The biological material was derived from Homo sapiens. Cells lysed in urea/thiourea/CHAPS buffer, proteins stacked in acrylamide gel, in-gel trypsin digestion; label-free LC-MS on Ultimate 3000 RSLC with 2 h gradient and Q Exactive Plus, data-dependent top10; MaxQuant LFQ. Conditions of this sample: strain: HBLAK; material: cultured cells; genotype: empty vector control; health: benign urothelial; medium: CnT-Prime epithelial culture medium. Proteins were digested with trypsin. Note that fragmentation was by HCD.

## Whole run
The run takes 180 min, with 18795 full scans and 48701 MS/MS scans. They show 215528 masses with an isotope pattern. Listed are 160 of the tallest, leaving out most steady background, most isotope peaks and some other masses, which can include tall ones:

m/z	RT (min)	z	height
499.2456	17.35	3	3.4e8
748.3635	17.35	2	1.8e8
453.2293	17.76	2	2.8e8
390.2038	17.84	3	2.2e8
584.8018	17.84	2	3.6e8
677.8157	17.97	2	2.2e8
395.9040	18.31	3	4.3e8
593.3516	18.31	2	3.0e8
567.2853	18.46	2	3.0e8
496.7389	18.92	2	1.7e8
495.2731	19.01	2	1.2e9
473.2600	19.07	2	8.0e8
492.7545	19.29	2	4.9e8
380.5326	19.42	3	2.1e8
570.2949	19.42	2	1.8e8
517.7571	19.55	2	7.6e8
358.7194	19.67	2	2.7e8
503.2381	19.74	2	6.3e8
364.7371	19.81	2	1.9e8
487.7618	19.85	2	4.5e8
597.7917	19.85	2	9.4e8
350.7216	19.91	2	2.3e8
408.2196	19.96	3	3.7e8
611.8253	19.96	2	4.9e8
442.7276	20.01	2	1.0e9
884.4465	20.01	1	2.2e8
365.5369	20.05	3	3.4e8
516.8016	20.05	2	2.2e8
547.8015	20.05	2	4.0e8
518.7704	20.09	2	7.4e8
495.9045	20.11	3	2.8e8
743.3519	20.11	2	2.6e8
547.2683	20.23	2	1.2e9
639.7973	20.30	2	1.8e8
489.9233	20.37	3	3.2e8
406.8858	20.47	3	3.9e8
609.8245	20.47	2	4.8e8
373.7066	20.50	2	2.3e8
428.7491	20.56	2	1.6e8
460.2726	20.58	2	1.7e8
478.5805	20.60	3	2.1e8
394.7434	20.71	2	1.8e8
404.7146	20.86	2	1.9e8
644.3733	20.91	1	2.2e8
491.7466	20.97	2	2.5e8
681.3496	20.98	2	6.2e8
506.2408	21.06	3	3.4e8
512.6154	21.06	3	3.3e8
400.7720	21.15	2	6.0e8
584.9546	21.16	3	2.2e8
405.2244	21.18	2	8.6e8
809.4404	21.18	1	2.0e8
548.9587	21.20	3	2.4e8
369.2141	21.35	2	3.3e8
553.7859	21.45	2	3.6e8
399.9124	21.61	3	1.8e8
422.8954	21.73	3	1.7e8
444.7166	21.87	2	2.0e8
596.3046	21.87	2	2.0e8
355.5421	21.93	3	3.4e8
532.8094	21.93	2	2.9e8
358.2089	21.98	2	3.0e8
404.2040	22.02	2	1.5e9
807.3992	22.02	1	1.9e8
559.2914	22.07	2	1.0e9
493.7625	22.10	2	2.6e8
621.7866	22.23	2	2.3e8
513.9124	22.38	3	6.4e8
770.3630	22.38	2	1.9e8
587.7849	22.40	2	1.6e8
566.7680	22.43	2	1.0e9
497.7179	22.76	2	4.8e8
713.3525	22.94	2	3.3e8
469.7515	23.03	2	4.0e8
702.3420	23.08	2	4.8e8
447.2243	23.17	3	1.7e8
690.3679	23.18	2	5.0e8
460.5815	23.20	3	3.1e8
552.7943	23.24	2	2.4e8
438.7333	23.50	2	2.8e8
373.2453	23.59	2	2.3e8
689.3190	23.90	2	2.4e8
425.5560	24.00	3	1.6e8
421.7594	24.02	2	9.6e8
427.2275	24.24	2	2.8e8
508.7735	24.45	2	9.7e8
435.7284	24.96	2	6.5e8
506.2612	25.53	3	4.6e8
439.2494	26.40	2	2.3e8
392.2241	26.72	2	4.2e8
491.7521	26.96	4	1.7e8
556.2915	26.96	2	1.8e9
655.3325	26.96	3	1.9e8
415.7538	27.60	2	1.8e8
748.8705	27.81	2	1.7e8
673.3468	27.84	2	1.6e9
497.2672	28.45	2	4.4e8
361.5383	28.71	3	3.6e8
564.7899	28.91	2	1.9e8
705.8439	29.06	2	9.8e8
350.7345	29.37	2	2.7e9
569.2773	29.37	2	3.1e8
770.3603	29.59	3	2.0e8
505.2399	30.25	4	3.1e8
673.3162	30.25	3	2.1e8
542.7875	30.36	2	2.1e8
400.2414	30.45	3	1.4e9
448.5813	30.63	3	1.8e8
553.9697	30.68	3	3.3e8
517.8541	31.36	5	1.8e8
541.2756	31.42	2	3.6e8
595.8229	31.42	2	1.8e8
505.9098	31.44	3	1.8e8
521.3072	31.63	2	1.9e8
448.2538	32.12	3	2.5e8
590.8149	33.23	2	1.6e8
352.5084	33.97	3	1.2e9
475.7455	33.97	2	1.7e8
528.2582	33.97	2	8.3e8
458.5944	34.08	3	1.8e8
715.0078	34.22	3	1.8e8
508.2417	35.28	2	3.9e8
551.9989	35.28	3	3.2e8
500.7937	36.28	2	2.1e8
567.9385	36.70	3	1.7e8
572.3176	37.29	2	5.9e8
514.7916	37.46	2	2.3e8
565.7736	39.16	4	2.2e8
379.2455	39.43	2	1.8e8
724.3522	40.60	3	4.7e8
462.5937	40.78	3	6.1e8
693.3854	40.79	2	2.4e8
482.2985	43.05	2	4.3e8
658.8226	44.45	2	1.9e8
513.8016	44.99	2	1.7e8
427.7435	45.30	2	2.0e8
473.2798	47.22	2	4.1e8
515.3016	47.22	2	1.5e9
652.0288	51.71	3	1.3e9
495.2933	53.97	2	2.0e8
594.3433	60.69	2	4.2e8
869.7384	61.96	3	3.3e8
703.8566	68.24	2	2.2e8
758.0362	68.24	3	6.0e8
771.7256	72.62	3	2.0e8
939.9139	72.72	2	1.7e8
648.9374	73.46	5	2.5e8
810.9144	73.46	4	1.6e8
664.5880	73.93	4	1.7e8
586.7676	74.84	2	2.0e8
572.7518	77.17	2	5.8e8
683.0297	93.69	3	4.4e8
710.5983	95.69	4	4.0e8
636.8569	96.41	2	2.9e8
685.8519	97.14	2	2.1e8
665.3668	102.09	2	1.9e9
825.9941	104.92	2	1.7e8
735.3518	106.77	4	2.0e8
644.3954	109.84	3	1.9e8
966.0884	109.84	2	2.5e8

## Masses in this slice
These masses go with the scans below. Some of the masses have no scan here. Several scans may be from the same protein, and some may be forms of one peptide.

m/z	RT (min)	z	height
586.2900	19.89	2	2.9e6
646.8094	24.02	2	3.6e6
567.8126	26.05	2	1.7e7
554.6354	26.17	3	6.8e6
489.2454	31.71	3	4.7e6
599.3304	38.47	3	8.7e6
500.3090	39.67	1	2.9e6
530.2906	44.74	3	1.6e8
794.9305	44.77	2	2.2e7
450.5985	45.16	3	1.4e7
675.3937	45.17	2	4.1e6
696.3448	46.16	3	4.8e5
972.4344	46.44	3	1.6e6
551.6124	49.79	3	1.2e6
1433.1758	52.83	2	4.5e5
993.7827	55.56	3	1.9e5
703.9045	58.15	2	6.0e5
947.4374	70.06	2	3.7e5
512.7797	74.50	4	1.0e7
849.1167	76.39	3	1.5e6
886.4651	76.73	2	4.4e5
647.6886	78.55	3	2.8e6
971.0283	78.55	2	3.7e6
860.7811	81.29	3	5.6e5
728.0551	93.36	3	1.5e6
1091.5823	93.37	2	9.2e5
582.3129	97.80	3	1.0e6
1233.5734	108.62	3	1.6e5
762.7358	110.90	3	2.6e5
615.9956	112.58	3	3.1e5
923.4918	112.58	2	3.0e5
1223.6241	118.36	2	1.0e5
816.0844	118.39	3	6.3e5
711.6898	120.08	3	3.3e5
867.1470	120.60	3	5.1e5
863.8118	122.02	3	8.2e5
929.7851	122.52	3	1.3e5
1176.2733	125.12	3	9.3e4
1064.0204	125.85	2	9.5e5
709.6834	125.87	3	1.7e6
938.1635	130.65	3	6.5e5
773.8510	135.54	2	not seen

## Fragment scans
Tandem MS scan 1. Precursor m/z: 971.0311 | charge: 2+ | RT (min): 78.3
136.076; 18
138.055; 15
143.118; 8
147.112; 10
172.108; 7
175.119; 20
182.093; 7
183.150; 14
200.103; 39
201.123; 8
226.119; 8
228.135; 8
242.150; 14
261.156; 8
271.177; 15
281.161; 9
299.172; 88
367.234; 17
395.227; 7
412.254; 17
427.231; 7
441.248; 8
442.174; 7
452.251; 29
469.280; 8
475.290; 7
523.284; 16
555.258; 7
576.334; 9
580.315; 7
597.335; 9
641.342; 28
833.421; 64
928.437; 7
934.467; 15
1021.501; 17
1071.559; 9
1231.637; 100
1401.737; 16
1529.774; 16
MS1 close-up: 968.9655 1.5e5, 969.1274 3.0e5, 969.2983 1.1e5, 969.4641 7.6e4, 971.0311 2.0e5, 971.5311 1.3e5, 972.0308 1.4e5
Putative IDs:
* QAVLGAGLPISTPC[Carbamidomethyl]TTINK [0.99]
Source protein: Acetyl-CoA acetyltransferase, mitochondrial (ACAT1, P24752)
Ions assigned: y1 = 147.112, y2 = 261.156, y4 = 475.290, y5 = 576.334, y7 = 833.421, y8 = 934.467, y9 = 1021.501, y11 = 1231.637, y13 = 1401.737, b2 = 200.103, b3 = 299.172, b4 = 412.254, b5 = 469.280, b7 = 597.335, b2-H2O = 182.093, b3-H2O = 281.161, b4-NH3 = 395.227, b5-NH3 = 452.251, b6-NH3 = 523.284, b7-NH3 = 580.315, a2 = 172.108, a3 = 271.177, int. IS = 201.123, int. IN = 228.135, int. LGA = 242.150

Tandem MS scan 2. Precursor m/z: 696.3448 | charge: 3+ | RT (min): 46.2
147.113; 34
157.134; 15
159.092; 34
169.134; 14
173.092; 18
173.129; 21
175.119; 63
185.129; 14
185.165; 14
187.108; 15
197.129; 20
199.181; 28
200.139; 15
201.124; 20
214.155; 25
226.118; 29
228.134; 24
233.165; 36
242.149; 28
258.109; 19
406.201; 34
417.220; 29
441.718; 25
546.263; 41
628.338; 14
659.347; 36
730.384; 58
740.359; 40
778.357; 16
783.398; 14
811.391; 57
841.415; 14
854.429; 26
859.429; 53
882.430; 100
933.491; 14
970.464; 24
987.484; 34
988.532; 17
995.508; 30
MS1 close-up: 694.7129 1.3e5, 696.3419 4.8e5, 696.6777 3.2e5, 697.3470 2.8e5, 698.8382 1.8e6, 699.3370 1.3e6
Putative IDs: unidentified

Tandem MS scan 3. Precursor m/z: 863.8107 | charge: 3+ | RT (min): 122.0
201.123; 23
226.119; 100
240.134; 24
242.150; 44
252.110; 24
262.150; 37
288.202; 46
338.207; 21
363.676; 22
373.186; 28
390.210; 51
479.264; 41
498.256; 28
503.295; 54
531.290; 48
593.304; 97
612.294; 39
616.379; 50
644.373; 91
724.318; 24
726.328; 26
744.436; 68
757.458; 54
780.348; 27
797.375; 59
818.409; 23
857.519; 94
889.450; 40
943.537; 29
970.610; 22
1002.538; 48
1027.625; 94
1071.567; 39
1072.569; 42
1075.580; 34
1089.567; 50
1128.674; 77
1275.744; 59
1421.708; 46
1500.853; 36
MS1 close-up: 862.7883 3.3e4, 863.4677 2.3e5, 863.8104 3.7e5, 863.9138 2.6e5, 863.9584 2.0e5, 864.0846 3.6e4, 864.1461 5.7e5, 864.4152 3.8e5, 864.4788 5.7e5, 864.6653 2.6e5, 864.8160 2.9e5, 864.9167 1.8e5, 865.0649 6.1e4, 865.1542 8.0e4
Putative IDs:
* DIIHNPQALSPQFTGILQLLQSR [0.99]
Source protein: Integrator complex subunit 3 (INTS3, Q68E01)
Ions assigned: y2 = 262.150, y3 = 390.210, y4 = 503.295, y5 = 616.379, y6 = 744.436, y7 = 857.519, y8 = 970.610, y9 = 1027.625, y10 = 1128.674, y11 = 1275.744, y13 = 1500.853, b4 = 479.264, b4^2 = 240.134, b5 = 593.304, b7 = 818.409, b8 = 889.450, b9 = 1002.538, b10 = 1089.567, y3-NH3 = 373.186, b10-H2O = 1071.567, a2 = 201.123, int. PQ = 226.119, int. LQ = 242.150, int. HN = 252.110, b10-H2O 13C = 1072.569

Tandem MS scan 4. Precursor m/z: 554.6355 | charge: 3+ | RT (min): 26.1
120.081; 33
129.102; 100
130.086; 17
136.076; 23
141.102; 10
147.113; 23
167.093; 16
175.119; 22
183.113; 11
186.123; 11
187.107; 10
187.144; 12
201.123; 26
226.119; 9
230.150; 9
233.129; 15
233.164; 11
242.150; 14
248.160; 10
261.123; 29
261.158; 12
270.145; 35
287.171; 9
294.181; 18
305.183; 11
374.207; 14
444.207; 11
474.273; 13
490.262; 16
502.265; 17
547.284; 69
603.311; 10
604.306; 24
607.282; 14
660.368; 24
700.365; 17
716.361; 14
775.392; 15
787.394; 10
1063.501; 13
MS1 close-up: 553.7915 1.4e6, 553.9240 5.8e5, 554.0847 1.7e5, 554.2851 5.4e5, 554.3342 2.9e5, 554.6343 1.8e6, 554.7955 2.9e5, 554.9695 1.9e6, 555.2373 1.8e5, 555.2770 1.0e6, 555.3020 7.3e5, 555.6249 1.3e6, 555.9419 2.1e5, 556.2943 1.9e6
Putative IDs:
* [Carbamidomethyl]-TKPYIQVDIGGGQTK [0.65]
* TK[Carbamidomethyl]PYIQVDIGGGQTK [0.05]
The peaks do not settle the modification site.
Source protein: Endoplasmic reticulum chaperone BiP (HSPA5, P11021), if the peptide is right
Ions assigned, assuming the first: y1 = 147.113, y2 = 248.160, y5 = 490.262, y8 = 775.392, b2 = 287.171, b4 = 547.284, b5 = 660.368, y1-H2O = 129.102, y1-NH3 = 130.086, y2-H2O = 230.150, b2-NH3 = 270.145, int. PYI = 374.207, int. PYIQ = 502.265, int. PYIQVD = 716.361, immonium Y = 136.076

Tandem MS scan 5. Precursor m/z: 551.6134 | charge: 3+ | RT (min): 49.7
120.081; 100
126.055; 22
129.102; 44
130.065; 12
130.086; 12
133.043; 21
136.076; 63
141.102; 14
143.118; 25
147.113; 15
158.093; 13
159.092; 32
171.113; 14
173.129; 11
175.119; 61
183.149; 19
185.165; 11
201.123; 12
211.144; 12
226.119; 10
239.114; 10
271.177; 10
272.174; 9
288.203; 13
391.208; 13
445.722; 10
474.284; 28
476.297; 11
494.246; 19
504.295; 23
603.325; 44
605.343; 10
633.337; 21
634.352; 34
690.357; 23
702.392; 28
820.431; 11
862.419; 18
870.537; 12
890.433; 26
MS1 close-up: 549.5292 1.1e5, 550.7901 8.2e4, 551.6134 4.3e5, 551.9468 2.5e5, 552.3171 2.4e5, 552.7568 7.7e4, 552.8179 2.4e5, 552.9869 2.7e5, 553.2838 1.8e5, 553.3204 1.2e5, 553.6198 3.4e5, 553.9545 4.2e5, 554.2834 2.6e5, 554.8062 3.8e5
Putative IDs:
* RAYLEGTC[Carbamidomethyl]VEWLR [0.99]
Source protein: HLA class I histocompatibility antigen, C alpha chain (HLA-C, P10321)
Ions assigned: y1 = 175.119, y2 = 288.203, y3 = 474.284, y4 = 603.325, y5 = 702.392, y6 = 862.419, b3 = 391.208, b4 = 504.295, b5 = 633.337, b6 = 690.357, y1-NH3 = 158.093, y2-NH3 = 271.177, a4 = 476.297, a5 = 605.343, immonium C(cam) = 133.043, immonium Y = 136.076, immonium W = 159.092

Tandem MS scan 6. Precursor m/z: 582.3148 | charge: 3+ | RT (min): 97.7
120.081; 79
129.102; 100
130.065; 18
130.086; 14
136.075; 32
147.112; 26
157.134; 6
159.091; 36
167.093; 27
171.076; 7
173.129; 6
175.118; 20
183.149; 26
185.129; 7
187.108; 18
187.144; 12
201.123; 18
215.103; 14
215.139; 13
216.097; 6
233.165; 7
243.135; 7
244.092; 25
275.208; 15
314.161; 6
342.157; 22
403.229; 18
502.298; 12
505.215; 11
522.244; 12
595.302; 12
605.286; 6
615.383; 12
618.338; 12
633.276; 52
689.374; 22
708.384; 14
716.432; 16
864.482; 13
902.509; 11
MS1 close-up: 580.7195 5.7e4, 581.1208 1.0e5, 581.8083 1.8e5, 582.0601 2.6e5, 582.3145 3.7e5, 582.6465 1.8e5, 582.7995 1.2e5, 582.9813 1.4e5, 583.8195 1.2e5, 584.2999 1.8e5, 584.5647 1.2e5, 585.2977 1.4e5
Putative IDs:
* [Carbamidomethyl]-HFYQPIWTLVGAGAK [0.65]
* H[Carbamidomethyl]FYQPIWTLVGAGAK [0.10]
The peaks do not settle the modification site.
Source protein: Sulfide:quinone oxidoreductase, mitochondrial (SQOR, Q9Y6N5), if the peptide is right
Ions assigned, assuming the first: y1 = 147.112, y5 = 403.229, y6 = 502.298, y7 = 615.383, y8 = 716.432, y9 = 902.509, b2 = 342.157, b3 = 505.215, b4 = 633.276, y1-H2O = 129.102, y1-NH3 = 130.086, y2-NH3 = 201.123, a1 = 167.093, a2 = 314.161, a4 = 605.286, int. TL-CO = 187.144, int. TL = 215.139, immonium F = 120.081, immonium Y = 136.075, immonium W = 159.091

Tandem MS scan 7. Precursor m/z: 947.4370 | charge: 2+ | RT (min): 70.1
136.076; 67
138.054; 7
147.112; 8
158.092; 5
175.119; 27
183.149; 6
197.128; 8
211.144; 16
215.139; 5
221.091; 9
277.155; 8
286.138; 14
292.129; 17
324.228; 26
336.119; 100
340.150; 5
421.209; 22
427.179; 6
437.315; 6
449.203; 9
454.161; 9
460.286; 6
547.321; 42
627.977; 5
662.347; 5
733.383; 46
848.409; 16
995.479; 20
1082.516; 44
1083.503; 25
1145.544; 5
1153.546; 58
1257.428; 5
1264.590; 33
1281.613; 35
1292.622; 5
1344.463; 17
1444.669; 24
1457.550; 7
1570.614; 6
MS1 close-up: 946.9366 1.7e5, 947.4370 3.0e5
Putative IDs:
* LPLLLSC[Carbamidomethyl]C[Carbamidomethyl]C[Carbamidomethyl]GDDESVR [0.90]
Source protein: Integrator complex subunit 1 (INTS1, Q8N201)
Ions assigned: y1 = 175.119, y10 = 1257.428, y11 = 1344.463, y12 = 1457.550, y13 = 1570.614, b2 = 211.144, b3 = 324.228, b4 = 437.315, y1-NH3 = 158.092, a2 = 183.149
Likely co-fragmented peptide: YGDLYQASFDADSATLR, 2+, precursor 946.94. Ions: b2 = 221.091, b3 = 336.119, b4 = 449.203, y4 = 460.286, y5 = 547.321, y6 = 662.347, y7 = 733.383, y8 = 848.409, y9 = 995.479, y10 = 1082.516, y11 = 1153.546, y12 = 1281.613, y13 = 1444.669

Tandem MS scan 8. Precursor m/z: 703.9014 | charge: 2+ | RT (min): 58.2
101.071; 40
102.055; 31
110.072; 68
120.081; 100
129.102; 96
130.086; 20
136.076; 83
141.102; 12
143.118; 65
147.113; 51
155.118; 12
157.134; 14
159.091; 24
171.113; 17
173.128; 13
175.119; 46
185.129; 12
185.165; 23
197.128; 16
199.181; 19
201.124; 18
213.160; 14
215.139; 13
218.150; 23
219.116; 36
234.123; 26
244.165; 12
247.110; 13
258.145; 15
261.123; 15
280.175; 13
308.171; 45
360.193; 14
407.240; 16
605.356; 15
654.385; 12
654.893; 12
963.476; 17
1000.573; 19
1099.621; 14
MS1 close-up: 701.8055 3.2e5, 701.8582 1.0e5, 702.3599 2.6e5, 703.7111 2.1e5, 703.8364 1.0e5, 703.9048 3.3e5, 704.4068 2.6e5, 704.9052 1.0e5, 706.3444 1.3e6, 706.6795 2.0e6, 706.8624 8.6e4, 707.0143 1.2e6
Putative IDs:
* [Carbamidomethyl]-IHVLEAQDLIAK [0.80]
* IH[Carbamidomethyl]VLEAQDLIAK [0.10]
The peaks do not settle the modification site.
Source protein: Extended synaptotagmin-1 (ESYT1, Q9BSJ8)
Ions assigned, assuming the first: y1 = 147.113, y2 = 218.150, y9 = 1000.573, b1 = 171.113, b2 = 308.171, b3 = 407.240, y1-H2O = 129.102, y1-NH3 = 130.086, y2-NH3 = 201.124, a1 = 143.118, a2 = 280.175, immonium Q = 101.071, immonium E = 102.055, immonium H = 110.072

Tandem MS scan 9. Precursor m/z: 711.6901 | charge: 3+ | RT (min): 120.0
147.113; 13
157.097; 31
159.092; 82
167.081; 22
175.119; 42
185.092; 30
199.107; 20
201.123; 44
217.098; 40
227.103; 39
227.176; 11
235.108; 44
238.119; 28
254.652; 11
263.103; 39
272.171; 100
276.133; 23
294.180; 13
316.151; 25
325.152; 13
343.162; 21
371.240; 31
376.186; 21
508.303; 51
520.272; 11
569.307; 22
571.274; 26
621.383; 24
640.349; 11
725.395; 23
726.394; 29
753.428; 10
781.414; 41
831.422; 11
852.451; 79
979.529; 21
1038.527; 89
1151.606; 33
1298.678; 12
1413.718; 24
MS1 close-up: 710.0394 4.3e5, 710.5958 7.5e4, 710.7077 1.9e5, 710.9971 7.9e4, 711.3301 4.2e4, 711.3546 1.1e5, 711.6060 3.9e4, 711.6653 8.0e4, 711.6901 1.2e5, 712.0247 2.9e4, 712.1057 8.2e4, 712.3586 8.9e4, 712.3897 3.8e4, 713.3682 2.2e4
Putative IDs:
* FDPSASLDFLWAC[Carbamidomethyl]IHVPR with an M+2 precursor [0.99]
Source protein: Integrator complex subunit 1 (INTS1, Q8N201)
Ions assigned: y1 = 175.119, y2 = 272.171, y3 = 371.240, y4 = 508.303, y4^2 = 254.652, y5 = 621.383, y6 = 781.414, y7 = 852.451, y8 = 1038.527, y9 = 1151.606, y10 = 1298.678, y11 = 1413.718, b2 = 263.103, a2 = 235.108, int. PS-CO = 157.097, int. PS-H2O = 167.081, int. PS = 185.092, int. SL = 201.123, int. SLD = 316.151, int. PSAS = 343.162, int. LDF = 376.186, int. PSASLD = 571.274, immonium W = 159.092

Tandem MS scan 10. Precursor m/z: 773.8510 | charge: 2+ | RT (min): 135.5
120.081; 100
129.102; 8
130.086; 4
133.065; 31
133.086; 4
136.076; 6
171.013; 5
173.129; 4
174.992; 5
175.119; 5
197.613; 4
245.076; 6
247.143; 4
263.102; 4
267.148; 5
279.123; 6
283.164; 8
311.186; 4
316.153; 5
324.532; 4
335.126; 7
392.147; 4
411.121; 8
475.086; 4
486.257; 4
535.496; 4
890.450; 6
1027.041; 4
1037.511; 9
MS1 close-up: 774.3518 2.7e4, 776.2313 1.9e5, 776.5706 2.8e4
Putative IDs: not identified

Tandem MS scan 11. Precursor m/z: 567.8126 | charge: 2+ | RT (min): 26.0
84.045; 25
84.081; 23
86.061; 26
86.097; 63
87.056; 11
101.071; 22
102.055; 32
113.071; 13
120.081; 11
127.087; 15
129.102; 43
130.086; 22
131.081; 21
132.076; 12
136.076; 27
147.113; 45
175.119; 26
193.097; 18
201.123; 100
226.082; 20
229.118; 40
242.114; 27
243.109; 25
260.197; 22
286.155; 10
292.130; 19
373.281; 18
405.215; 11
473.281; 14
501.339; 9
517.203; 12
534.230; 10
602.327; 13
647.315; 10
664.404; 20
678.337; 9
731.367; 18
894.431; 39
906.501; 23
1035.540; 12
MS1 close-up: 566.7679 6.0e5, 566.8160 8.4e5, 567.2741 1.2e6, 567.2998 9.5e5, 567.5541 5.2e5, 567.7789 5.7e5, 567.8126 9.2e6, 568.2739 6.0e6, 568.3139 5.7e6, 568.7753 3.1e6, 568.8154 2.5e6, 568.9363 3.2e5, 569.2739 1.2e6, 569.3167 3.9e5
Putative IDs:
* VENQYQLLK [0.99]
Source protein: Inhibitor of nuclear factor kappa-B kinase-interacting protein (IKBIP, Q70UQ0)
Ions assigned: y1 = 147.113, y2 = 260.197, y3 = 373.281, y4 = 501.339, y5 = 664.404, y7 = 906.501, y8 = 1035.540, b2 = 229.118, y1-H2O = 129.102, y1-NH3 = 130.086, a2 = 201.123, int. NQ = 243.109, int. QY = 292.130, int. YQL = 405.215, int. NQYQ = 534.230, immonium E-H2O = 84.045, immonium K-NH3 = 84.081, immonium L/I = 86.097, immonium N = 87.056, immonium Q = 101.071, immonium E = 102.055, immonium Y = 136.076

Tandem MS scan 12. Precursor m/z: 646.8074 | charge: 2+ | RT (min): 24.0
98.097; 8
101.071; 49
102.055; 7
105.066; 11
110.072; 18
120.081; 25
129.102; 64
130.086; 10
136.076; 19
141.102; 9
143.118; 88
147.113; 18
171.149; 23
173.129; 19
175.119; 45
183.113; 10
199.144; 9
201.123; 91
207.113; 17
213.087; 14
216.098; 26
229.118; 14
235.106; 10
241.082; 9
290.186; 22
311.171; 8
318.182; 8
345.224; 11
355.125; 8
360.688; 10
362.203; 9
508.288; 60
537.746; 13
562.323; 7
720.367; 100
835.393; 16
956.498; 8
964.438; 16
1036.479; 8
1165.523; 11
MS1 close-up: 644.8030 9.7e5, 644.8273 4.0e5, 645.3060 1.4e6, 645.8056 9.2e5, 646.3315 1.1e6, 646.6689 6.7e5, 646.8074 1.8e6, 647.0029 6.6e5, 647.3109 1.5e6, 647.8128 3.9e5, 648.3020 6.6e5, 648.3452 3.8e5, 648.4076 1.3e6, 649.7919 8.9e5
Putative IDs:
* LSQEDPDYGIR [0.99]
Source protein: Catalase (CAT, P04040)
Ions assigned: y1 = 175.119, y3 = 345.224, y4 = 508.288, y6 = 720.367, y6^2 = 360.688, y7 = 835.393, y8 = 964.438, b2 = 201.123, y9-H2O^2 = 537.746, b2-H2O = 183.113, b3-H2O = 311.171, a2 = 173.129, int. DP = 213.087, int. SQ = 216.098, immonium Q = 101.071, immonium E = 102.055, immonium Y = 136.076

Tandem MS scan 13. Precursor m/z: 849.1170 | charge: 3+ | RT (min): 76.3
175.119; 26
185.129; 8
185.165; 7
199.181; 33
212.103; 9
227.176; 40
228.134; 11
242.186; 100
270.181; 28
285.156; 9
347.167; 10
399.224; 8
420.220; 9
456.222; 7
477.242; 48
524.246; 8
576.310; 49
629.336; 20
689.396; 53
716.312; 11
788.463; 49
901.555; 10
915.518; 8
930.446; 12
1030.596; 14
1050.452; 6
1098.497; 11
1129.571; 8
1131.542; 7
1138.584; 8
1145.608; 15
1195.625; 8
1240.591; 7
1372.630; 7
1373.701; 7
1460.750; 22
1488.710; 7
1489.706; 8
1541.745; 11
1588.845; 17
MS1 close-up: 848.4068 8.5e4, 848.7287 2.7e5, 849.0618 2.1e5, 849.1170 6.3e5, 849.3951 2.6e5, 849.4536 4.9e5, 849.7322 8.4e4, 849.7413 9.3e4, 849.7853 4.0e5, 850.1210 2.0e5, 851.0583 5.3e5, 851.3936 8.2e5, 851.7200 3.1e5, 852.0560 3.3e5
Putative IDs:
* [Carbamidomethyl]-VLEDSDLKKSDIDEIVLVGGSTR [0.70]
Source protein: Endoplasmic reticulum chaperone BiP (HSPA5, P11021), if the peptide is right
Ions assigned: y1 = 175.119, y4 = 420.220, y5 = 477.242, y6 = 576.310, y7 = 689.396, y8 = 788.463, y9 = 901.555, y10 = 1030.596, y11 = 1145.608, y14 = 1460.750, y15 = 1588.845, y17^2 = 915.518, y21^2 = 1138.584, b2 = 270.181, b3 = 399.224, b6 = 716.312, y21-H2O^2 = 1129.571, a2 = 242.186

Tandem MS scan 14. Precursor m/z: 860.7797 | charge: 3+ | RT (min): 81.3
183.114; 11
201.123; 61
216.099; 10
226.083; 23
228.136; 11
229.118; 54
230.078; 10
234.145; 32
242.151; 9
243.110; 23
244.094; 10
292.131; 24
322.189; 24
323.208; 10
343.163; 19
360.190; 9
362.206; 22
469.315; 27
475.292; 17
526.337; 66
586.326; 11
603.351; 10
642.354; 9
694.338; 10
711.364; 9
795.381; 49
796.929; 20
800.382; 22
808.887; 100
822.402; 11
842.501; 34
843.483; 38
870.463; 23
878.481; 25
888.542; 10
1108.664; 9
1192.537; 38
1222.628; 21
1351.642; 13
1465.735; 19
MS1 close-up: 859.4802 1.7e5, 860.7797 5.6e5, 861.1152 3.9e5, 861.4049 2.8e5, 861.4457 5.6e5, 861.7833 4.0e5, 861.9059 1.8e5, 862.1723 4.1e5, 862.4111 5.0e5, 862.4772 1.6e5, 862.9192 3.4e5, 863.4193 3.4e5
Putative IDs:
* VENQYQLLKLETNEFQQLQSK [0.99]
Source protein: Inhibitor of nuclear factor kappa-B kinase-interacting protein (IKBIP, Q70UQ0)
Ions assigned: y2 = 234.145, y3 = 362.206, y4 = 475.292, y5 = 603.351, y7 = 878.481, y10 = 1222.628, y11 = 1351.642, y13^2 = 796.929, b2 = 229.118, b3 = 343.163, y5-NH3 = 586.326, a2 = 201.123

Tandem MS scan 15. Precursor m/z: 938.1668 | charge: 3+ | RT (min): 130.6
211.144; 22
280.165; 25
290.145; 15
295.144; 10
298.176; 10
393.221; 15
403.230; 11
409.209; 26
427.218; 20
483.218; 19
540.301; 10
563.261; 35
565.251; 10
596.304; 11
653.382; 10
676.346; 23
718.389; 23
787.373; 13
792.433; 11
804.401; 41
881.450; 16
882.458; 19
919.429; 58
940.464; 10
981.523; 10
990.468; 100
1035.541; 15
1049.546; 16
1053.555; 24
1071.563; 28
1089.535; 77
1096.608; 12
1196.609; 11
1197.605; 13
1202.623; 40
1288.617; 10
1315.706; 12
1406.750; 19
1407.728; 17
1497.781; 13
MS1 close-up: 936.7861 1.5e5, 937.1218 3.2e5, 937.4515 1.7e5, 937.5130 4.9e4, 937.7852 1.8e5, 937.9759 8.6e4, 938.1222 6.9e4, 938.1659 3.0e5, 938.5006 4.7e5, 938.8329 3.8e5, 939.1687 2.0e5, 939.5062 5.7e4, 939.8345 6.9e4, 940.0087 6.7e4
Putative IDs:
* GEGTGVLGSLSLPLSELLVADQLC[Carbamidomethyl]LDR [0.90]
Source protein: Extended synaptotagmin-1 (ESYT1, Q9BSJ8)
Ions assigned: y2 = 290.145, y3 = 403.230, y4 = 563.261, y5 = 676.346, y6 = 804.401, y7 = 919.429, y8 = 990.468, y9 = 1089.535, y10 = 1202.623, y11 = 1315.706, b12 = 1071.563, b16 = 1497.781, y6-NH3 = 787.373, b6-H2O = 483.218, b7-H2O = 596.304, b11-H2O = 940.464, b12-H2O = 1053.555, p^2 = 1406.750, int. LP = 211.144, int. SLP-H2O = 280.165, int. SLP = 298.176, int. PLSE = 427.218, int. PLSEL = 540.301

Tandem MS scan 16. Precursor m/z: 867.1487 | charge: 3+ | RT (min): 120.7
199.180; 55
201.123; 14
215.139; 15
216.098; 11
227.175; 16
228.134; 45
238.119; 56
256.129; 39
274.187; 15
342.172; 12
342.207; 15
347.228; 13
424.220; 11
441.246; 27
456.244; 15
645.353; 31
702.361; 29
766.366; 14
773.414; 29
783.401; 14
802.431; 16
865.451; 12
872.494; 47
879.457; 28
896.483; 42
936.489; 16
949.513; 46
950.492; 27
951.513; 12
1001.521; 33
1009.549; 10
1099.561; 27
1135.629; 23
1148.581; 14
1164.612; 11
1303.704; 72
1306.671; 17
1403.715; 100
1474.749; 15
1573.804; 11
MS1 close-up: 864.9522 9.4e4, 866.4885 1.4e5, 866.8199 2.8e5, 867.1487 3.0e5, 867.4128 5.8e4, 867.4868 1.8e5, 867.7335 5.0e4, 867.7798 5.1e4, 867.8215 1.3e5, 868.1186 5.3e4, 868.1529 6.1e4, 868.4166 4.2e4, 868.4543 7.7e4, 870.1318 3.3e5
Putative IDs:
* IIDLGLNNLNTLPASVFNNQVSLK with an M+2 precursor [0.40]
* IIDLGLN[Deamidated]NLNTLPASVFNNQVSLK with an M+1 precursor [0.15]
* IIDLGLNNLN[Deamidated]TLPASVFNNQVSLK with an M+1 precursor [0.15]
* IIDLGLNN[Deamidated]LNTLPASVFNNQVSLK with an M+1 precursor [0.15]
A deamidated peptide is hard to tell from a heavier isotope of the unmodified one.
Source protein: Toll-like receptor 3 (TLR3, O15455)
Ions assigned, assuming the first: y3 = 347.228, y7 = 802.431, y8 = 949.513, y10 = 1135.629, y12 = 1303.704, b2 = 227.175, b3 = 342.207, y4-NH3^2 = 215.139, b11-NH3 = 1164.612, a2 = 199.180, int. PAS-H2O = 238.119, int. PAS = 256.129

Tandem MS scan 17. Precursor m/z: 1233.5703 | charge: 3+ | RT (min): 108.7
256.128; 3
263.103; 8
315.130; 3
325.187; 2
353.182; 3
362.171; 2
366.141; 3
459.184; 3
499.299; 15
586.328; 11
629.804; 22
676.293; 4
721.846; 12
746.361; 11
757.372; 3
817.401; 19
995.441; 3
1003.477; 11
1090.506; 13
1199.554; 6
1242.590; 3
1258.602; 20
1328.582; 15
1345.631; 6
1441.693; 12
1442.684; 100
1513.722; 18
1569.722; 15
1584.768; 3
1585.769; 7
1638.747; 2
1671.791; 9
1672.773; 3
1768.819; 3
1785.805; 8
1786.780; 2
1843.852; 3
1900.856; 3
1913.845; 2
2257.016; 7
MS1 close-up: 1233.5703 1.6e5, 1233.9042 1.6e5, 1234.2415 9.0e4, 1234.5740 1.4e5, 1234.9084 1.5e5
Putative IDs:
* DFVNEAISHWELQSEGGQSAAPSPASWAC[Carbamidomethyl]SPNLR [0.99]
Source protein: 5-cytosine rRNA methyltransferase NSUN4 (NSUN4, Q96CB9)
Ions assigned: y4 = 499.299, y5 = 586.328, y6 = 746.361, y7 = 817.401, y8 = 1003.477, y9 = 1090.506, y11 = 1258.602, y11^2 = 629.804, y12 = 1345.631, y13 = 1442.684, y13^2 = 721.846, y14 = 1513.722, y14^2 = 757.372, y15 = 1584.768, y16 = 1671.791, b2 = 263.103, b3 = 362.171, b6 = 676.293, b10 = 1199.554, b11 = 1328.582, b13 = 1569.722, b15 = 1785.805, b21 = 2257.016, b4-NH3 = 459.184, b14-H2O = 1638.747, int. APS = 256.128, int. NEA = 315.130, int. PNL = 325.187, int. APSP = 353.182, y15 13C = 1585.769

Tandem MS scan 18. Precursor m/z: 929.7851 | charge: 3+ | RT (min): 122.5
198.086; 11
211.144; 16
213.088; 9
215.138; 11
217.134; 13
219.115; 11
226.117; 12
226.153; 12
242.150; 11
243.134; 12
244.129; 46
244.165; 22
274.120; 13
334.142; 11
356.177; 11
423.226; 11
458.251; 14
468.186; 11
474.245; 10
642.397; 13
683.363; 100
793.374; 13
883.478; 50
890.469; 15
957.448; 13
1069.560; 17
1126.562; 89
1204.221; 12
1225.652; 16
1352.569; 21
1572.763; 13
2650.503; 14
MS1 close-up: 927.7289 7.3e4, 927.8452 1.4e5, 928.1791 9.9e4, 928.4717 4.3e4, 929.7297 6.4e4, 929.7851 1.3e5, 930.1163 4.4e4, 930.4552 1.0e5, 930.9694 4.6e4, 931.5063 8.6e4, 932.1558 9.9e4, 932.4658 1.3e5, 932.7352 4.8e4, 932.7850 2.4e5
Putative IDs:
* FADTPIYNDEADPLVGWSLPQPWR [0.90]
Source protein: Alpha-L-iduronidase (IDUA, P35475)
Ions assigned: y3 = 458.251, y5 = 683.363, y7 = 883.478, y8 = 1069.560, y10 = 1225.652, b2 = 219.115, b3 = 334.142, b12 = 1352.569, int. PI = 211.144, int. DP = 213.088, int. PQ = 226.117, int. WS = 274.120

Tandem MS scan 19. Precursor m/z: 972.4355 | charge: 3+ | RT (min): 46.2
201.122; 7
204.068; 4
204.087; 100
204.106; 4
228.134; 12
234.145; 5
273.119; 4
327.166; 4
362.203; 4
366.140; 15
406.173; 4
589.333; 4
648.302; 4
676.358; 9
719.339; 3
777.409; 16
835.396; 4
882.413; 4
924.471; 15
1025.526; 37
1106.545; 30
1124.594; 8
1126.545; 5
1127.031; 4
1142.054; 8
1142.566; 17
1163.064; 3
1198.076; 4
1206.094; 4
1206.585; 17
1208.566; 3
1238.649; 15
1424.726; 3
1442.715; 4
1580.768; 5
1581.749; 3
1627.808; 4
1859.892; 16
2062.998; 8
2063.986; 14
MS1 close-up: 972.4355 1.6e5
Putative IDs:
* GQSYSVN[Glycan:HexNAc2Hex4]VTFTSNIQSK with an M+1 precursor [0.90]
Source protein: NPC intracellular cholesterol transporter 2 (NPC2, P61916)
Ions assigned: y2 = 234.145, y3 = 362.203, y5 = 589.333, y6 = 676.358, y7 = 777.409, y8 = 924.471, y9 = 1025.526, y10 = 1124.594, y11 = 1238.649, y13 = 1424.726, b3 = 273.119, b8 = 835.396, ox HexNAc = 204.087, ox HexHexNAc = 366.140, Y0 = 1859.892, Y1 = 2062.998, int. VT = 201.122, int. NI = 228.134, Y1 13C = 2063.986

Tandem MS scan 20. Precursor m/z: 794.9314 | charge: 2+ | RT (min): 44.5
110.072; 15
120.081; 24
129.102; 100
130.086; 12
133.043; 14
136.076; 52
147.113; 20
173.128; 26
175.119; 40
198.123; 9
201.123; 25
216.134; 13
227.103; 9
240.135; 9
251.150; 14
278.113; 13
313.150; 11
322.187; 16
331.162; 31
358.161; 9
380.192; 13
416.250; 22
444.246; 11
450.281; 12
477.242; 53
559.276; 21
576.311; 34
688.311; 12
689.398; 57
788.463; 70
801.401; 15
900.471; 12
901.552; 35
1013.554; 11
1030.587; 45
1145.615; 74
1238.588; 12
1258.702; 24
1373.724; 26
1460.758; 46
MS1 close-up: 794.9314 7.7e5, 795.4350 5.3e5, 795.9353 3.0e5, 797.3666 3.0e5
Putative IDs:
* KSDIDEIVLVGGSTR [0.99]
Source protein: Endoplasmic reticulum chaperone BiP (HSPA5, P11021)
Ions assigned: y1 = 175.119, y5 = 477.242, y6 = 576.311, y7 = 689.398, y8 = 788.463, y9 = 901.552, y10 = 1030.587, y11 = 1145.615, y12 = 1258.702, y13 = 1373.724, y14 = 1460.758, b2 = 216.134, b3 = 331.162, b4 = 444.246, b5 = 559.276, b6 = 688.311, b7 = 801.401, b8 = 900.471, b9 = 1013.554, b2-H2O = 198.123, b3-H2O = 313.150, a4 = 416.250, int. IDE = 358.161

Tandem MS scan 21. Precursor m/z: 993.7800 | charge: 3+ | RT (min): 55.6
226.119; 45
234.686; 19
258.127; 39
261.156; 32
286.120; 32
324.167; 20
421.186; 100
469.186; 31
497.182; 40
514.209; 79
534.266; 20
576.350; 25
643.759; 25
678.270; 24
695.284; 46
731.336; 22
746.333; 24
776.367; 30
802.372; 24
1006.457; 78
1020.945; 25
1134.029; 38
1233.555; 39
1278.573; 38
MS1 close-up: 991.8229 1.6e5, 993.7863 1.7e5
Putative IDs: unassigned

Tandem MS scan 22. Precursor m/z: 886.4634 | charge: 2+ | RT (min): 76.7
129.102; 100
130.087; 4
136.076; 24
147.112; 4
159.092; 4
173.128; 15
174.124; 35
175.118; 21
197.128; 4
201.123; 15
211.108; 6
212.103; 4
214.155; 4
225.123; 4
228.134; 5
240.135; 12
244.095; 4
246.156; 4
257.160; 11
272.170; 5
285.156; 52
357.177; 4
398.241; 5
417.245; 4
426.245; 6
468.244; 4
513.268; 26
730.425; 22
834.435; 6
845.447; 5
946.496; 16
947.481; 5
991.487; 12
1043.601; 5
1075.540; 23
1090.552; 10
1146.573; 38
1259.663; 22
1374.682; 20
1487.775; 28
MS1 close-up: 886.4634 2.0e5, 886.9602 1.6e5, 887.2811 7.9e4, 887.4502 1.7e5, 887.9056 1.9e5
Putative IDs:
* [Carbamidomethyl]-VQLDLAETDLSQGVAR [0.70]
Source protein: Extended synaptotagmin-1 (ESYT1, Q9BSJ8), if the peptide is right
Ions assigned: y1 = 175.118, y2 = 246.156, y7 = 730.425, y8 = 845.447, y9 = 946.496, y10 = 1075.540, y11 = 1146.573, y12 = 1259.663, y13 = 1374.682, y14 = 1487.775, b2 = 285.156, b3 = 398.241, b4 = 513.268, a1 = 129.102, a2 = 257.160, int. LS-CO = 173.128, int. LS = 201.123, int. GVA = 228.134, int. QLD = 357.177

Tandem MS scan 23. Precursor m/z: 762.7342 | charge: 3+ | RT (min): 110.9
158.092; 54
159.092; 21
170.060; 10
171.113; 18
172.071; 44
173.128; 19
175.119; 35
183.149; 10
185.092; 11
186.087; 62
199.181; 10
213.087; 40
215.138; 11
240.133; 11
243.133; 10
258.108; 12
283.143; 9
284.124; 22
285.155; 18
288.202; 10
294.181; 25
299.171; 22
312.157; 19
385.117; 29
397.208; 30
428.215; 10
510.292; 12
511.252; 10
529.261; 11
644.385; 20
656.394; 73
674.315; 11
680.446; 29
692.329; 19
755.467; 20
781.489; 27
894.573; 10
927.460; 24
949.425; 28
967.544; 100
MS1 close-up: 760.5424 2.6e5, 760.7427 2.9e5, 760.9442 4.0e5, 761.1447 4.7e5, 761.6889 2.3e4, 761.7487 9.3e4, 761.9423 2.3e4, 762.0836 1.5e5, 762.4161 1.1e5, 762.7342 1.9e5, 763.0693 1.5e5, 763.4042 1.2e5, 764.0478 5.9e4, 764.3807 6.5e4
Putative IDs:
* [Carbamidomethyl]-GAIETYQEVASLPDVPADLLK [0.40]
Source protein: Aspartyl/asparaginyl beta-hydroxylase (ASPH, Q12797), if the peptide is right
Ions assigned: y6 = 656.394, y7 = 755.467, y9 = 967.544, b2 = 186.087, b3 = 299.171, b4 = 428.215, b5 = 529.261, b6 = 692.329, b8 = 949.425, b5-H2O = 511.252, b6-H2O = 674.315, a2 = 158.092, int. VA = 171.113, int. PD-CO = 185.092, int. PD = 213.087, int. IE-CO = 215.138, int. IE = 243.133, int. QE = 258.108, int. PAD = 284.124, int. PDV = 312.157, int. PADL = 397.208, int. PADLL = 510.292

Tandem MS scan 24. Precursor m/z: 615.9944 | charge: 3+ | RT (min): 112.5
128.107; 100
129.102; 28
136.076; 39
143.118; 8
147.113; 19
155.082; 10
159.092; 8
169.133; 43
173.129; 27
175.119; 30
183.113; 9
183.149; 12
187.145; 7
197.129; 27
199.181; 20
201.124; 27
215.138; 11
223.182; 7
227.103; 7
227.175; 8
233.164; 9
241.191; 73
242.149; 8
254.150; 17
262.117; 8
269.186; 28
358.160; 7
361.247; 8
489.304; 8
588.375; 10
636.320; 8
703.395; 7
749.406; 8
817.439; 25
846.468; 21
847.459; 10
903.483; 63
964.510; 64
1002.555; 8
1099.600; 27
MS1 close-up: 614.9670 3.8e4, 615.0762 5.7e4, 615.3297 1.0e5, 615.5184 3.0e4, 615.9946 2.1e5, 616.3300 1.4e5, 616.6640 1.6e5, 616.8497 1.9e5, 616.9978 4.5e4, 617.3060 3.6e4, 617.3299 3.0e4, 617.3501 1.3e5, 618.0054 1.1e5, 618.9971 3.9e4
Putative IDs:
* C[Carbamidomethyl]TATSLIPVGPIQWFR [0.90]
Source protein: Tyrosine-protein phosphatase non-receptor type substrate 1 (SIRPA, P78324)
Ions assigned: y1 = 175.119, y4 = 636.320, y5 = 749.406, y6 = 846.468, y7 = 903.483, y8 = 1002.555, y9 = 1099.600, immonium W = 159.092

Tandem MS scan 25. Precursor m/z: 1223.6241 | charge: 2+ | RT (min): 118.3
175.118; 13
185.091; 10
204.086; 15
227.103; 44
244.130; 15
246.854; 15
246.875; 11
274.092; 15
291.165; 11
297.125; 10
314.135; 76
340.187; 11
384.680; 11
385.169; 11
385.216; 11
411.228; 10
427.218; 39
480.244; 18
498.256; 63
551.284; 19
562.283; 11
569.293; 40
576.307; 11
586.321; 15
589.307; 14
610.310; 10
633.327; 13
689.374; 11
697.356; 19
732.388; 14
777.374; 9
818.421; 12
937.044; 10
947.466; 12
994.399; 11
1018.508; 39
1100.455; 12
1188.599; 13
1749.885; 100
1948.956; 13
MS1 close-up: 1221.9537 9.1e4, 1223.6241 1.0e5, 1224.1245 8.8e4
Putative IDs:
* SPELAAQPSTYLAVAEELADVSGK [0.99]
Source protein: Retinol dehydrogenase 13 (RDH13, Q8NBN7)
Ions assigned: y3 = 291.165, y6 = 576.307, y7 = 689.374, y8 = 818.421, y9 = 947.466, y10 = 1018.508, y12 = 1188.599, y17 = 1749.885, y19 = 1948.956, b2 = 185.091, b3 = 314.135, b4 = 427.218, b5 = 498.256, b6 = 569.293, b7 = 697.356, b5-H2O = 480.244, b6-H2O = 551.284, b8-NH3 = 777.374, int. PE = 227.103, int. VSG = 244.130, int. PEL = 340.187, int. PSTYL = 562.283, int. PSTYLA = 633.327

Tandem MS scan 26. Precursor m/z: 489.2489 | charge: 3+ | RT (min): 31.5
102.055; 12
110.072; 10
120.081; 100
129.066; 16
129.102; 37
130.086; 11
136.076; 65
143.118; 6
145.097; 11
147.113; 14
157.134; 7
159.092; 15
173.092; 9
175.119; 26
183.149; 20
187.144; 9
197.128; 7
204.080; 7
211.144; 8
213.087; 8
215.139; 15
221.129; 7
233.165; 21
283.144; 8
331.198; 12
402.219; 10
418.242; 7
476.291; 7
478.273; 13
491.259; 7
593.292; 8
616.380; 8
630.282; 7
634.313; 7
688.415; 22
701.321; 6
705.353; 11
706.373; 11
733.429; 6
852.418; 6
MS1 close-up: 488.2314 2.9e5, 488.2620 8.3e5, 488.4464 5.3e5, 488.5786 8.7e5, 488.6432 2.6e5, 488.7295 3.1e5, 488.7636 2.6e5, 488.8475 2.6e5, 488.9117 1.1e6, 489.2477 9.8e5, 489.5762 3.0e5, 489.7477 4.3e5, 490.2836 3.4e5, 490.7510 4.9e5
Putative IDs:
* TPARSTHSEAPPSK [0.90]
Source protein: GON-4-like protein (GON4L, Q3T8J9)
Ions assigned: y1 = 147.113, y3 = 331.198, y8 = 852.418, y12^2 = 634.313, y1-H2O = 129.102, y1-NH3 = 130.086, immonium E = 102.055, immonium H = 110.072

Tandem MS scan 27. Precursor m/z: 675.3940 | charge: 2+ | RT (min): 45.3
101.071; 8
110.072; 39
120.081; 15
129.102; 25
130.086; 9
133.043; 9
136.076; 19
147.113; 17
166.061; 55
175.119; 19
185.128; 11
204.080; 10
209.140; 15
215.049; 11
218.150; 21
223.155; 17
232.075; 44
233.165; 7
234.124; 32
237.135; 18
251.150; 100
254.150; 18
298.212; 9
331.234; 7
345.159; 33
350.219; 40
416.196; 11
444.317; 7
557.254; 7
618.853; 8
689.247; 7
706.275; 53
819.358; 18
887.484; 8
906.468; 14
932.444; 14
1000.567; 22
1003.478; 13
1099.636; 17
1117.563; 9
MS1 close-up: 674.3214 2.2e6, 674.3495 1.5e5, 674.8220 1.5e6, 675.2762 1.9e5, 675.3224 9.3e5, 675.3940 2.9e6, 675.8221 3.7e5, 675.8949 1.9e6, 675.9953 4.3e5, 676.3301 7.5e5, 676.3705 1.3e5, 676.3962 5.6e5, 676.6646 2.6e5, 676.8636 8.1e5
Putative IDs:
* IHVLEAQDLIAK [0.99]
Source protein: Extended synaptotagmin-1 (ESYT1, Q9BSJ8)
Ions assigned: y1 = 147.113, y2 = 218.150, y3 = 331.234, y4 = 444.317, y8 = 887.484, y9 = 1000.567, y10 = 1099.636, y11^2 = 618.853, b2 = 251.150, b3 = 350.219, b8 = 906.468, y1-H2O = 129.102, y1-NH3 = 130.086, a2 = 223.155, int. IA = 185.128, int. HV-CO = 209.140, int. HV = 237.135, int. LIA = 298.212, immonium Q = 101.071, immonium H = 110.072

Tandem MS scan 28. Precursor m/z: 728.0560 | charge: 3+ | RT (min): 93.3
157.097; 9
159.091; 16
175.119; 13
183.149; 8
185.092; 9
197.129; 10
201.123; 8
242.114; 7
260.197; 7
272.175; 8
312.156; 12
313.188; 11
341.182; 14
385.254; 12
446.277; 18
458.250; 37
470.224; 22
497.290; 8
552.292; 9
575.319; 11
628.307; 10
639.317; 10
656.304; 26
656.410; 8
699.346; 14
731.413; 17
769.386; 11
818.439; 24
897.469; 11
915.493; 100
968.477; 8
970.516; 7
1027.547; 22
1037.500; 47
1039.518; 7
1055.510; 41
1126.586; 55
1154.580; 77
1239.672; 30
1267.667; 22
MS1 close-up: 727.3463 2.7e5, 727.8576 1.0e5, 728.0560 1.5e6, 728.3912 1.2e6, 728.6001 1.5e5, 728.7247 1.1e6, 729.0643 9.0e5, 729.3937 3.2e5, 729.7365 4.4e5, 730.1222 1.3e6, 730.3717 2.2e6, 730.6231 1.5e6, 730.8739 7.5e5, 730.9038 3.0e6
Putative IDs:
* [Gln->pyro-Glu]-QLSSSGRPTASVIPSGVEWIK [0.99]
Source protein: Sulfide:quinone oxidoreductase, mitochondrial (SQOR, Q9Y6N5)
Ions assigned: y2 = 260.197, y3 = 446.277, y4 = 575.319, y6 = 731.413, y7 = 818.439, y8 = 915.493, y8^2 = 458.250, b3 = 312.156, b7 = 699.346, b10 = 968.477, b11 = 1055.510, b12 = 1154.580, b13 = 1267.667, y19-H2O^2 = 970.516, y20-NH3^2 = 1027.547, b11-H2O = 1037.500, a2 = 197.129, a12 = 1126.586, a13 = 1239.672, int. GV = 157.097, int. PS = 185.092, int. LS = 201.123, int. PSG = 242.114, int. PSGV = 341.182, int. PSGVE = 470.224, int. PSGVEW = 656.304, immonium W = 159.091

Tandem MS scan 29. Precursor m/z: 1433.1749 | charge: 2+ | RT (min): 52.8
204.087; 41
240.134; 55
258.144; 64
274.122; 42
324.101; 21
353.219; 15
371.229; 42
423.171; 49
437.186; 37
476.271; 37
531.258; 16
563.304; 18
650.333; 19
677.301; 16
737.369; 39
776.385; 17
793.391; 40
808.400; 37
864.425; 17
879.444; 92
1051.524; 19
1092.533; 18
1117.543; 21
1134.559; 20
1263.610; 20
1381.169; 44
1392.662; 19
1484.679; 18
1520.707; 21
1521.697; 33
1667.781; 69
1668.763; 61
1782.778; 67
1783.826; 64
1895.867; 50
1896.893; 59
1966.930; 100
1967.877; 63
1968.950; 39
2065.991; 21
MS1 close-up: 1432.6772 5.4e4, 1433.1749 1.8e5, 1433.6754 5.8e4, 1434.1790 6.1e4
Putative IDs:
* EKLC[Carbamidomethyl]YVALDFEQEMAMVASSSSLEK [0.90]
Source protein: POTE ankyrin domain family member J (POTEJ, P0CG39)
Ions assigned: y4 = 476.271, y5 = 563.304, y6 = 650.333, y7 = 737.369, y8 = 808.400, b2 = 258.144, b3 = 371.229, b4 = 531.258, b6 = 793.391, b7 = 864.425, b9 = 1092.533, b2-H2O = 240.134, b3-H2O = 353.219, b5-NH3 = 677.301, int. C[Carbamidomethyl]YV = 423.171, int. LC[Carbamidomethyl]Y = 437.186

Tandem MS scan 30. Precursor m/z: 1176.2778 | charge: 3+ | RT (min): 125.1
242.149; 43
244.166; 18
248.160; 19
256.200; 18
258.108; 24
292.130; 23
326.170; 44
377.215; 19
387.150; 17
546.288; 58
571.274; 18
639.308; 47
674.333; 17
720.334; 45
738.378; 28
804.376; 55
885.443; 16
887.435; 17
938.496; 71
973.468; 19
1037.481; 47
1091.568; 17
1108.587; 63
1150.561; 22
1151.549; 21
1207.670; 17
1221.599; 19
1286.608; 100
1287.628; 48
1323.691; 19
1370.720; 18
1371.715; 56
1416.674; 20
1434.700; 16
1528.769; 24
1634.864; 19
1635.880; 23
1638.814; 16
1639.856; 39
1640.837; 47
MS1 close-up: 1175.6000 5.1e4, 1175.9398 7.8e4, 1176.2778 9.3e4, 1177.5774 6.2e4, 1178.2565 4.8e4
Putative IDs:
* VTYESEKAELAEQEIAVALQDVGISLVNNYTK with an M+2 precursor [0.90]
Source protein: Intermembrane lipid transfer protein VPS13A (VPS13A, Q96RL7)
Ions assigned: y2 = 248.160, y5 = 639.308, y6 = 738.378, y8 = 938.496, y10 = 1108.587, y11 = 1207.670, y15 = 1634.864, b9 = 1037.481, b10 = 1150.561, b11 = 1221.599, b14^2 = 804.376, y10-NH3 = 1091.568, y10-NH3^2 = 546.288, b16-H2O^2 = 887.435, int. AVA = 242.149, int. EQE = 387.150, y15 13C = 1635.880

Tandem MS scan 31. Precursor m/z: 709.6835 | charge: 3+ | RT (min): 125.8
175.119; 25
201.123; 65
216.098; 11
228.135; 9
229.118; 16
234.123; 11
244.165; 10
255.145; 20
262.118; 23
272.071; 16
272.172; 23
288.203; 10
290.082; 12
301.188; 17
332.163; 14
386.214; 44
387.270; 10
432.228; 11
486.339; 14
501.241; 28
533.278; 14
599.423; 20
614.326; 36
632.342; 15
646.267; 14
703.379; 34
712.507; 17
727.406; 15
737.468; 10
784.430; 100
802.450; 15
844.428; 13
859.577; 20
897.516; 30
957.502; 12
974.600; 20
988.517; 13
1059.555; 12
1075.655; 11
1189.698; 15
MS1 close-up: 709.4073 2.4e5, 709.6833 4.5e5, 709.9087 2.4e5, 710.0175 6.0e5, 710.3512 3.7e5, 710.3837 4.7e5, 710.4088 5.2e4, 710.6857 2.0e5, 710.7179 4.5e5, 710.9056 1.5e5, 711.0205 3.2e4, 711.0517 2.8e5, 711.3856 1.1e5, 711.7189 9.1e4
Putative IDs:
* EC[Carbamidomethyl]INFASFNFLGLLDNPR [0.99]
Source protein: Serine palmitoyltransferase 1 (SPTLC1, O15269)
Ions assigned: y1 = 175.119, y2 = 272.172, y3 = 386.214, y4 = 501.241, y5 = 614.326, y6 = 727.406, y7 = 784.430, y8 = 897.516, b2 = 290.082, y2-NH3 = 255.145, b2-H2O = 272.071, b5-H2O = 646.267, int. LD-CO = 201.123, int. IN = 228.135, int. LD = 229.118, int. NF-CO = 234.123, int. NF = 262.118

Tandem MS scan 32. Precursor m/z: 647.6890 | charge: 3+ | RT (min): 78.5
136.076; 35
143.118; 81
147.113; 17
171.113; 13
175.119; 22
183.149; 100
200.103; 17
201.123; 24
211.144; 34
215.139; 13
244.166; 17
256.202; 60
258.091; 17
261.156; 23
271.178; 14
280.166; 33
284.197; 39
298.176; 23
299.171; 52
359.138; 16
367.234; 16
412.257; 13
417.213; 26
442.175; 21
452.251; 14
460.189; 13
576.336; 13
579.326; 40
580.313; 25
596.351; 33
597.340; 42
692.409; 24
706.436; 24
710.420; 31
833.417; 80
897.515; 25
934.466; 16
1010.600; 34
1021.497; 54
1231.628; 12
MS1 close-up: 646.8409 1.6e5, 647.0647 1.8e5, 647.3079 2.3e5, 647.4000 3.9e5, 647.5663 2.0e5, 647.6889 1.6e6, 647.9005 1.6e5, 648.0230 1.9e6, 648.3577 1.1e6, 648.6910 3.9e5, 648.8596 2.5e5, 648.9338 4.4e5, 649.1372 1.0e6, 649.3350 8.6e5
The same neutral mass as scan 1, in a different charge state and at about the same time. The peaks in common include scan 1's b7, y1, y2, y5, y7, y8, y9 and y11.
Putative IDs:
* QAVLGAGLPISTPC[Carbamidomethyl]TTINK [0.99]
Source protein: Acetyl-CoA acetyltransferase, mitochondrial (ACAT1, P24752)
Ions assigned: y1 = 147.113, y2 = 261.156, y5 = 576.336, y7 = 833.417, y7^2 = 417.213, y8 = 934.466, y9 = 1021.497, y11 = 1231.628, b2 = 200.103, b3 = 299.171, b4 = 412.257, b7 = 597.340, b8 = 710.420, b5-NH3 = 452.251, b7-H2O = 579.326, b7-NH3 = 580.313, b8-H2O = 692.409, a3 = 271.178, int. AV-CO = 143.118, int. AV = 171.113, int. LP-CO = 183.149, int. IS = 201.123, int. LP = 211.144, int. TI = 215.139, int. PC[Carbamidomethyl] = 258.091, int. PIS-H2O = 280.166, int. AVL = 284.197, int. PIS = 298.176, int. TPC[Carbamidomethyl] = 359.138, int. TPC[Carbamidomethyl]T = 460.189

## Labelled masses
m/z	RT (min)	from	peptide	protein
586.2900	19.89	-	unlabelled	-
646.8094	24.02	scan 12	LSQEDPDYGIR	CAT
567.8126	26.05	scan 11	VENQYQLLK	IKBIP
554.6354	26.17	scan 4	[Carbamidomethyl]-TKPYIQVDIGGGQTK (uncertain)	HSPA5, if the peptide is right
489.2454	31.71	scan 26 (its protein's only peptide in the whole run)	TPARSTHSEAPPSK	GON4L (rests on one peptide)
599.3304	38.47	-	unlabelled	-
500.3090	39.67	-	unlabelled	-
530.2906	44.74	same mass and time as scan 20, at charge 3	KSDIDEIVLVGGSTR	HSPA5
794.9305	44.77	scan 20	KSDIDEIVLVGGSTR	HSPA5
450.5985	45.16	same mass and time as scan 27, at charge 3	IHVLEAQDLIAK	ESYT1
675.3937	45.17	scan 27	IHVLEAQDLIAK	ESYT1
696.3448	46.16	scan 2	unlabelled	-
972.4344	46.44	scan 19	GQSYSVN[Glycan:HexNAc2Hex4]VTFTSNIQSK with an M+1 precursor	NPC2
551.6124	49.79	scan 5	RAYLEGTC[Carbamidomethyl]VEWLR	HLA-C
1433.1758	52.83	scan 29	EKLC[Carbamidomethyl]YVALDFEQEMAMVASSSSLEK	POTEJ
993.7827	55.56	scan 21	unlabelled	-
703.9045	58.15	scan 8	[Carbamidomethyl]-IHVLEAQDLIAK (site uncertain)	ESYT1
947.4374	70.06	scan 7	LPLLLSC[Carbamidomethyl]C[Carbamidomethyl]C[Carbamidomethyl]GDDESVR	INTS1
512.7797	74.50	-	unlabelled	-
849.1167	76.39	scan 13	[Carbamidomethyl]-VLEDSDLKKSDIDEIVLVGGSTR (uncertain)	HSPA5, if the peptide is right
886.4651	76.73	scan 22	[Carbamidomethyl]-VQLDLAETDLSQGVAR (uncertain)	ESYT1, if the peptide is right
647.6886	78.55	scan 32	QAVLGAGLPISTPC[Carbamidomethyl]TTINK	ACAT1
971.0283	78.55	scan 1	QAVLGAGLPISTPC[Carbamidomethyl]TTINK	ACAT1
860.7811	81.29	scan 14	VENQYQLLKLETNEFQQLQSK	IKBIP
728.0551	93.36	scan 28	[Gln->pyro-Glu]-QLSSSGRPTASVIPSGVEWIK	SQOR
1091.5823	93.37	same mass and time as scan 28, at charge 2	[Gln->pyro-Glu]-QLSSSGRPTASVIPSGVEWIK	SQOR
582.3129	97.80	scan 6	[Carbamidomethyl]-HFYQPIWTLVGAGAK (uncertain)	SQOR, if the peptide is right
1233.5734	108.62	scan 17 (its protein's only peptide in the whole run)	DFVNEAISHWELQSEGGQSAAPSPASWAC[Carbamidomethyl]SPNLR	NSUN4 (rests on one peptide)
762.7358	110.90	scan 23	[Carbamidomethyl]-GAIETYQEVASLPDVPADLLK (only a guess)	ASPH, if the peptide is right
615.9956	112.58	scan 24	C[Carbamidomethyl]TATSLIPVGPIQWFR	SIRPA
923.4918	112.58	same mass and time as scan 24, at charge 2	C[Carbamidomethyl]TATSLIPVGPIQWFR	SIRPA
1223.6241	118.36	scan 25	SPELAAQPSTYLAVAEELADVSGK	RDH13
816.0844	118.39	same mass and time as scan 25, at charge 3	SPELAAQPSTYLAVAEELADVSGK	RDH13
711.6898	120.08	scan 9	FDPSASLDFLWAC[Carbamidomethyl]IHVPR with an M+2 precursor	INTS1
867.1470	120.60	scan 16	IIDLGLNNLNTLPASVFNNQVSLK with an M+2 precursor (uncertain)	TLR3
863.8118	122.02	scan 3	DIIHNPQALSPQFTGILQLLQSR	INTS3
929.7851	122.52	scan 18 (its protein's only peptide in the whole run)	FADTPIYNDEADPLVGWSLPQPWR	IDUA (rests on one peptide)
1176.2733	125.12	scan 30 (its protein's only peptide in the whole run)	VTYESEKAELAEQEIAVALQDVGISLVNNYTK with an M+2 precursor	VPS13A (rests on one peptide)
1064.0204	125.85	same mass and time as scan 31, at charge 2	EC[Carbamidomethyl]INFASFNFLGLLDNPR	SPTLC1
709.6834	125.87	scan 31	EC[Carbamidomethyl]INFASFNFLGLLDNPR	SPTLC1
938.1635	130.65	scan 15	GEGTGVLGSLSLPLSELLVADQLC[Carbamidomethyl]LDR	ESYT1
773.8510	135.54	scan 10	unlabelled	-

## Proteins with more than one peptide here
- Scans 7 and 9: 2 peptides of Integrator complex subunit 1 (INTS1, Q8N201). These scans cover residues 1689-1706 and 1762-1777 of its 2190 residues.
- Scans 8, 15 and 27: 2 peptides of Extended synaptotagmin-1 (ESYT1, Q9BSJ8). These scans cover residues 651-662 and 867-893 of its 1104 residues. Scan 22 may belong here too.
- Scans 11 and 14: 2 peptides of Inhibitor of nuclear factor kappa-B kinase-interacting protein (IKBIP, Q70UQ0). These scans cover residues 72-92 of its 350 residues.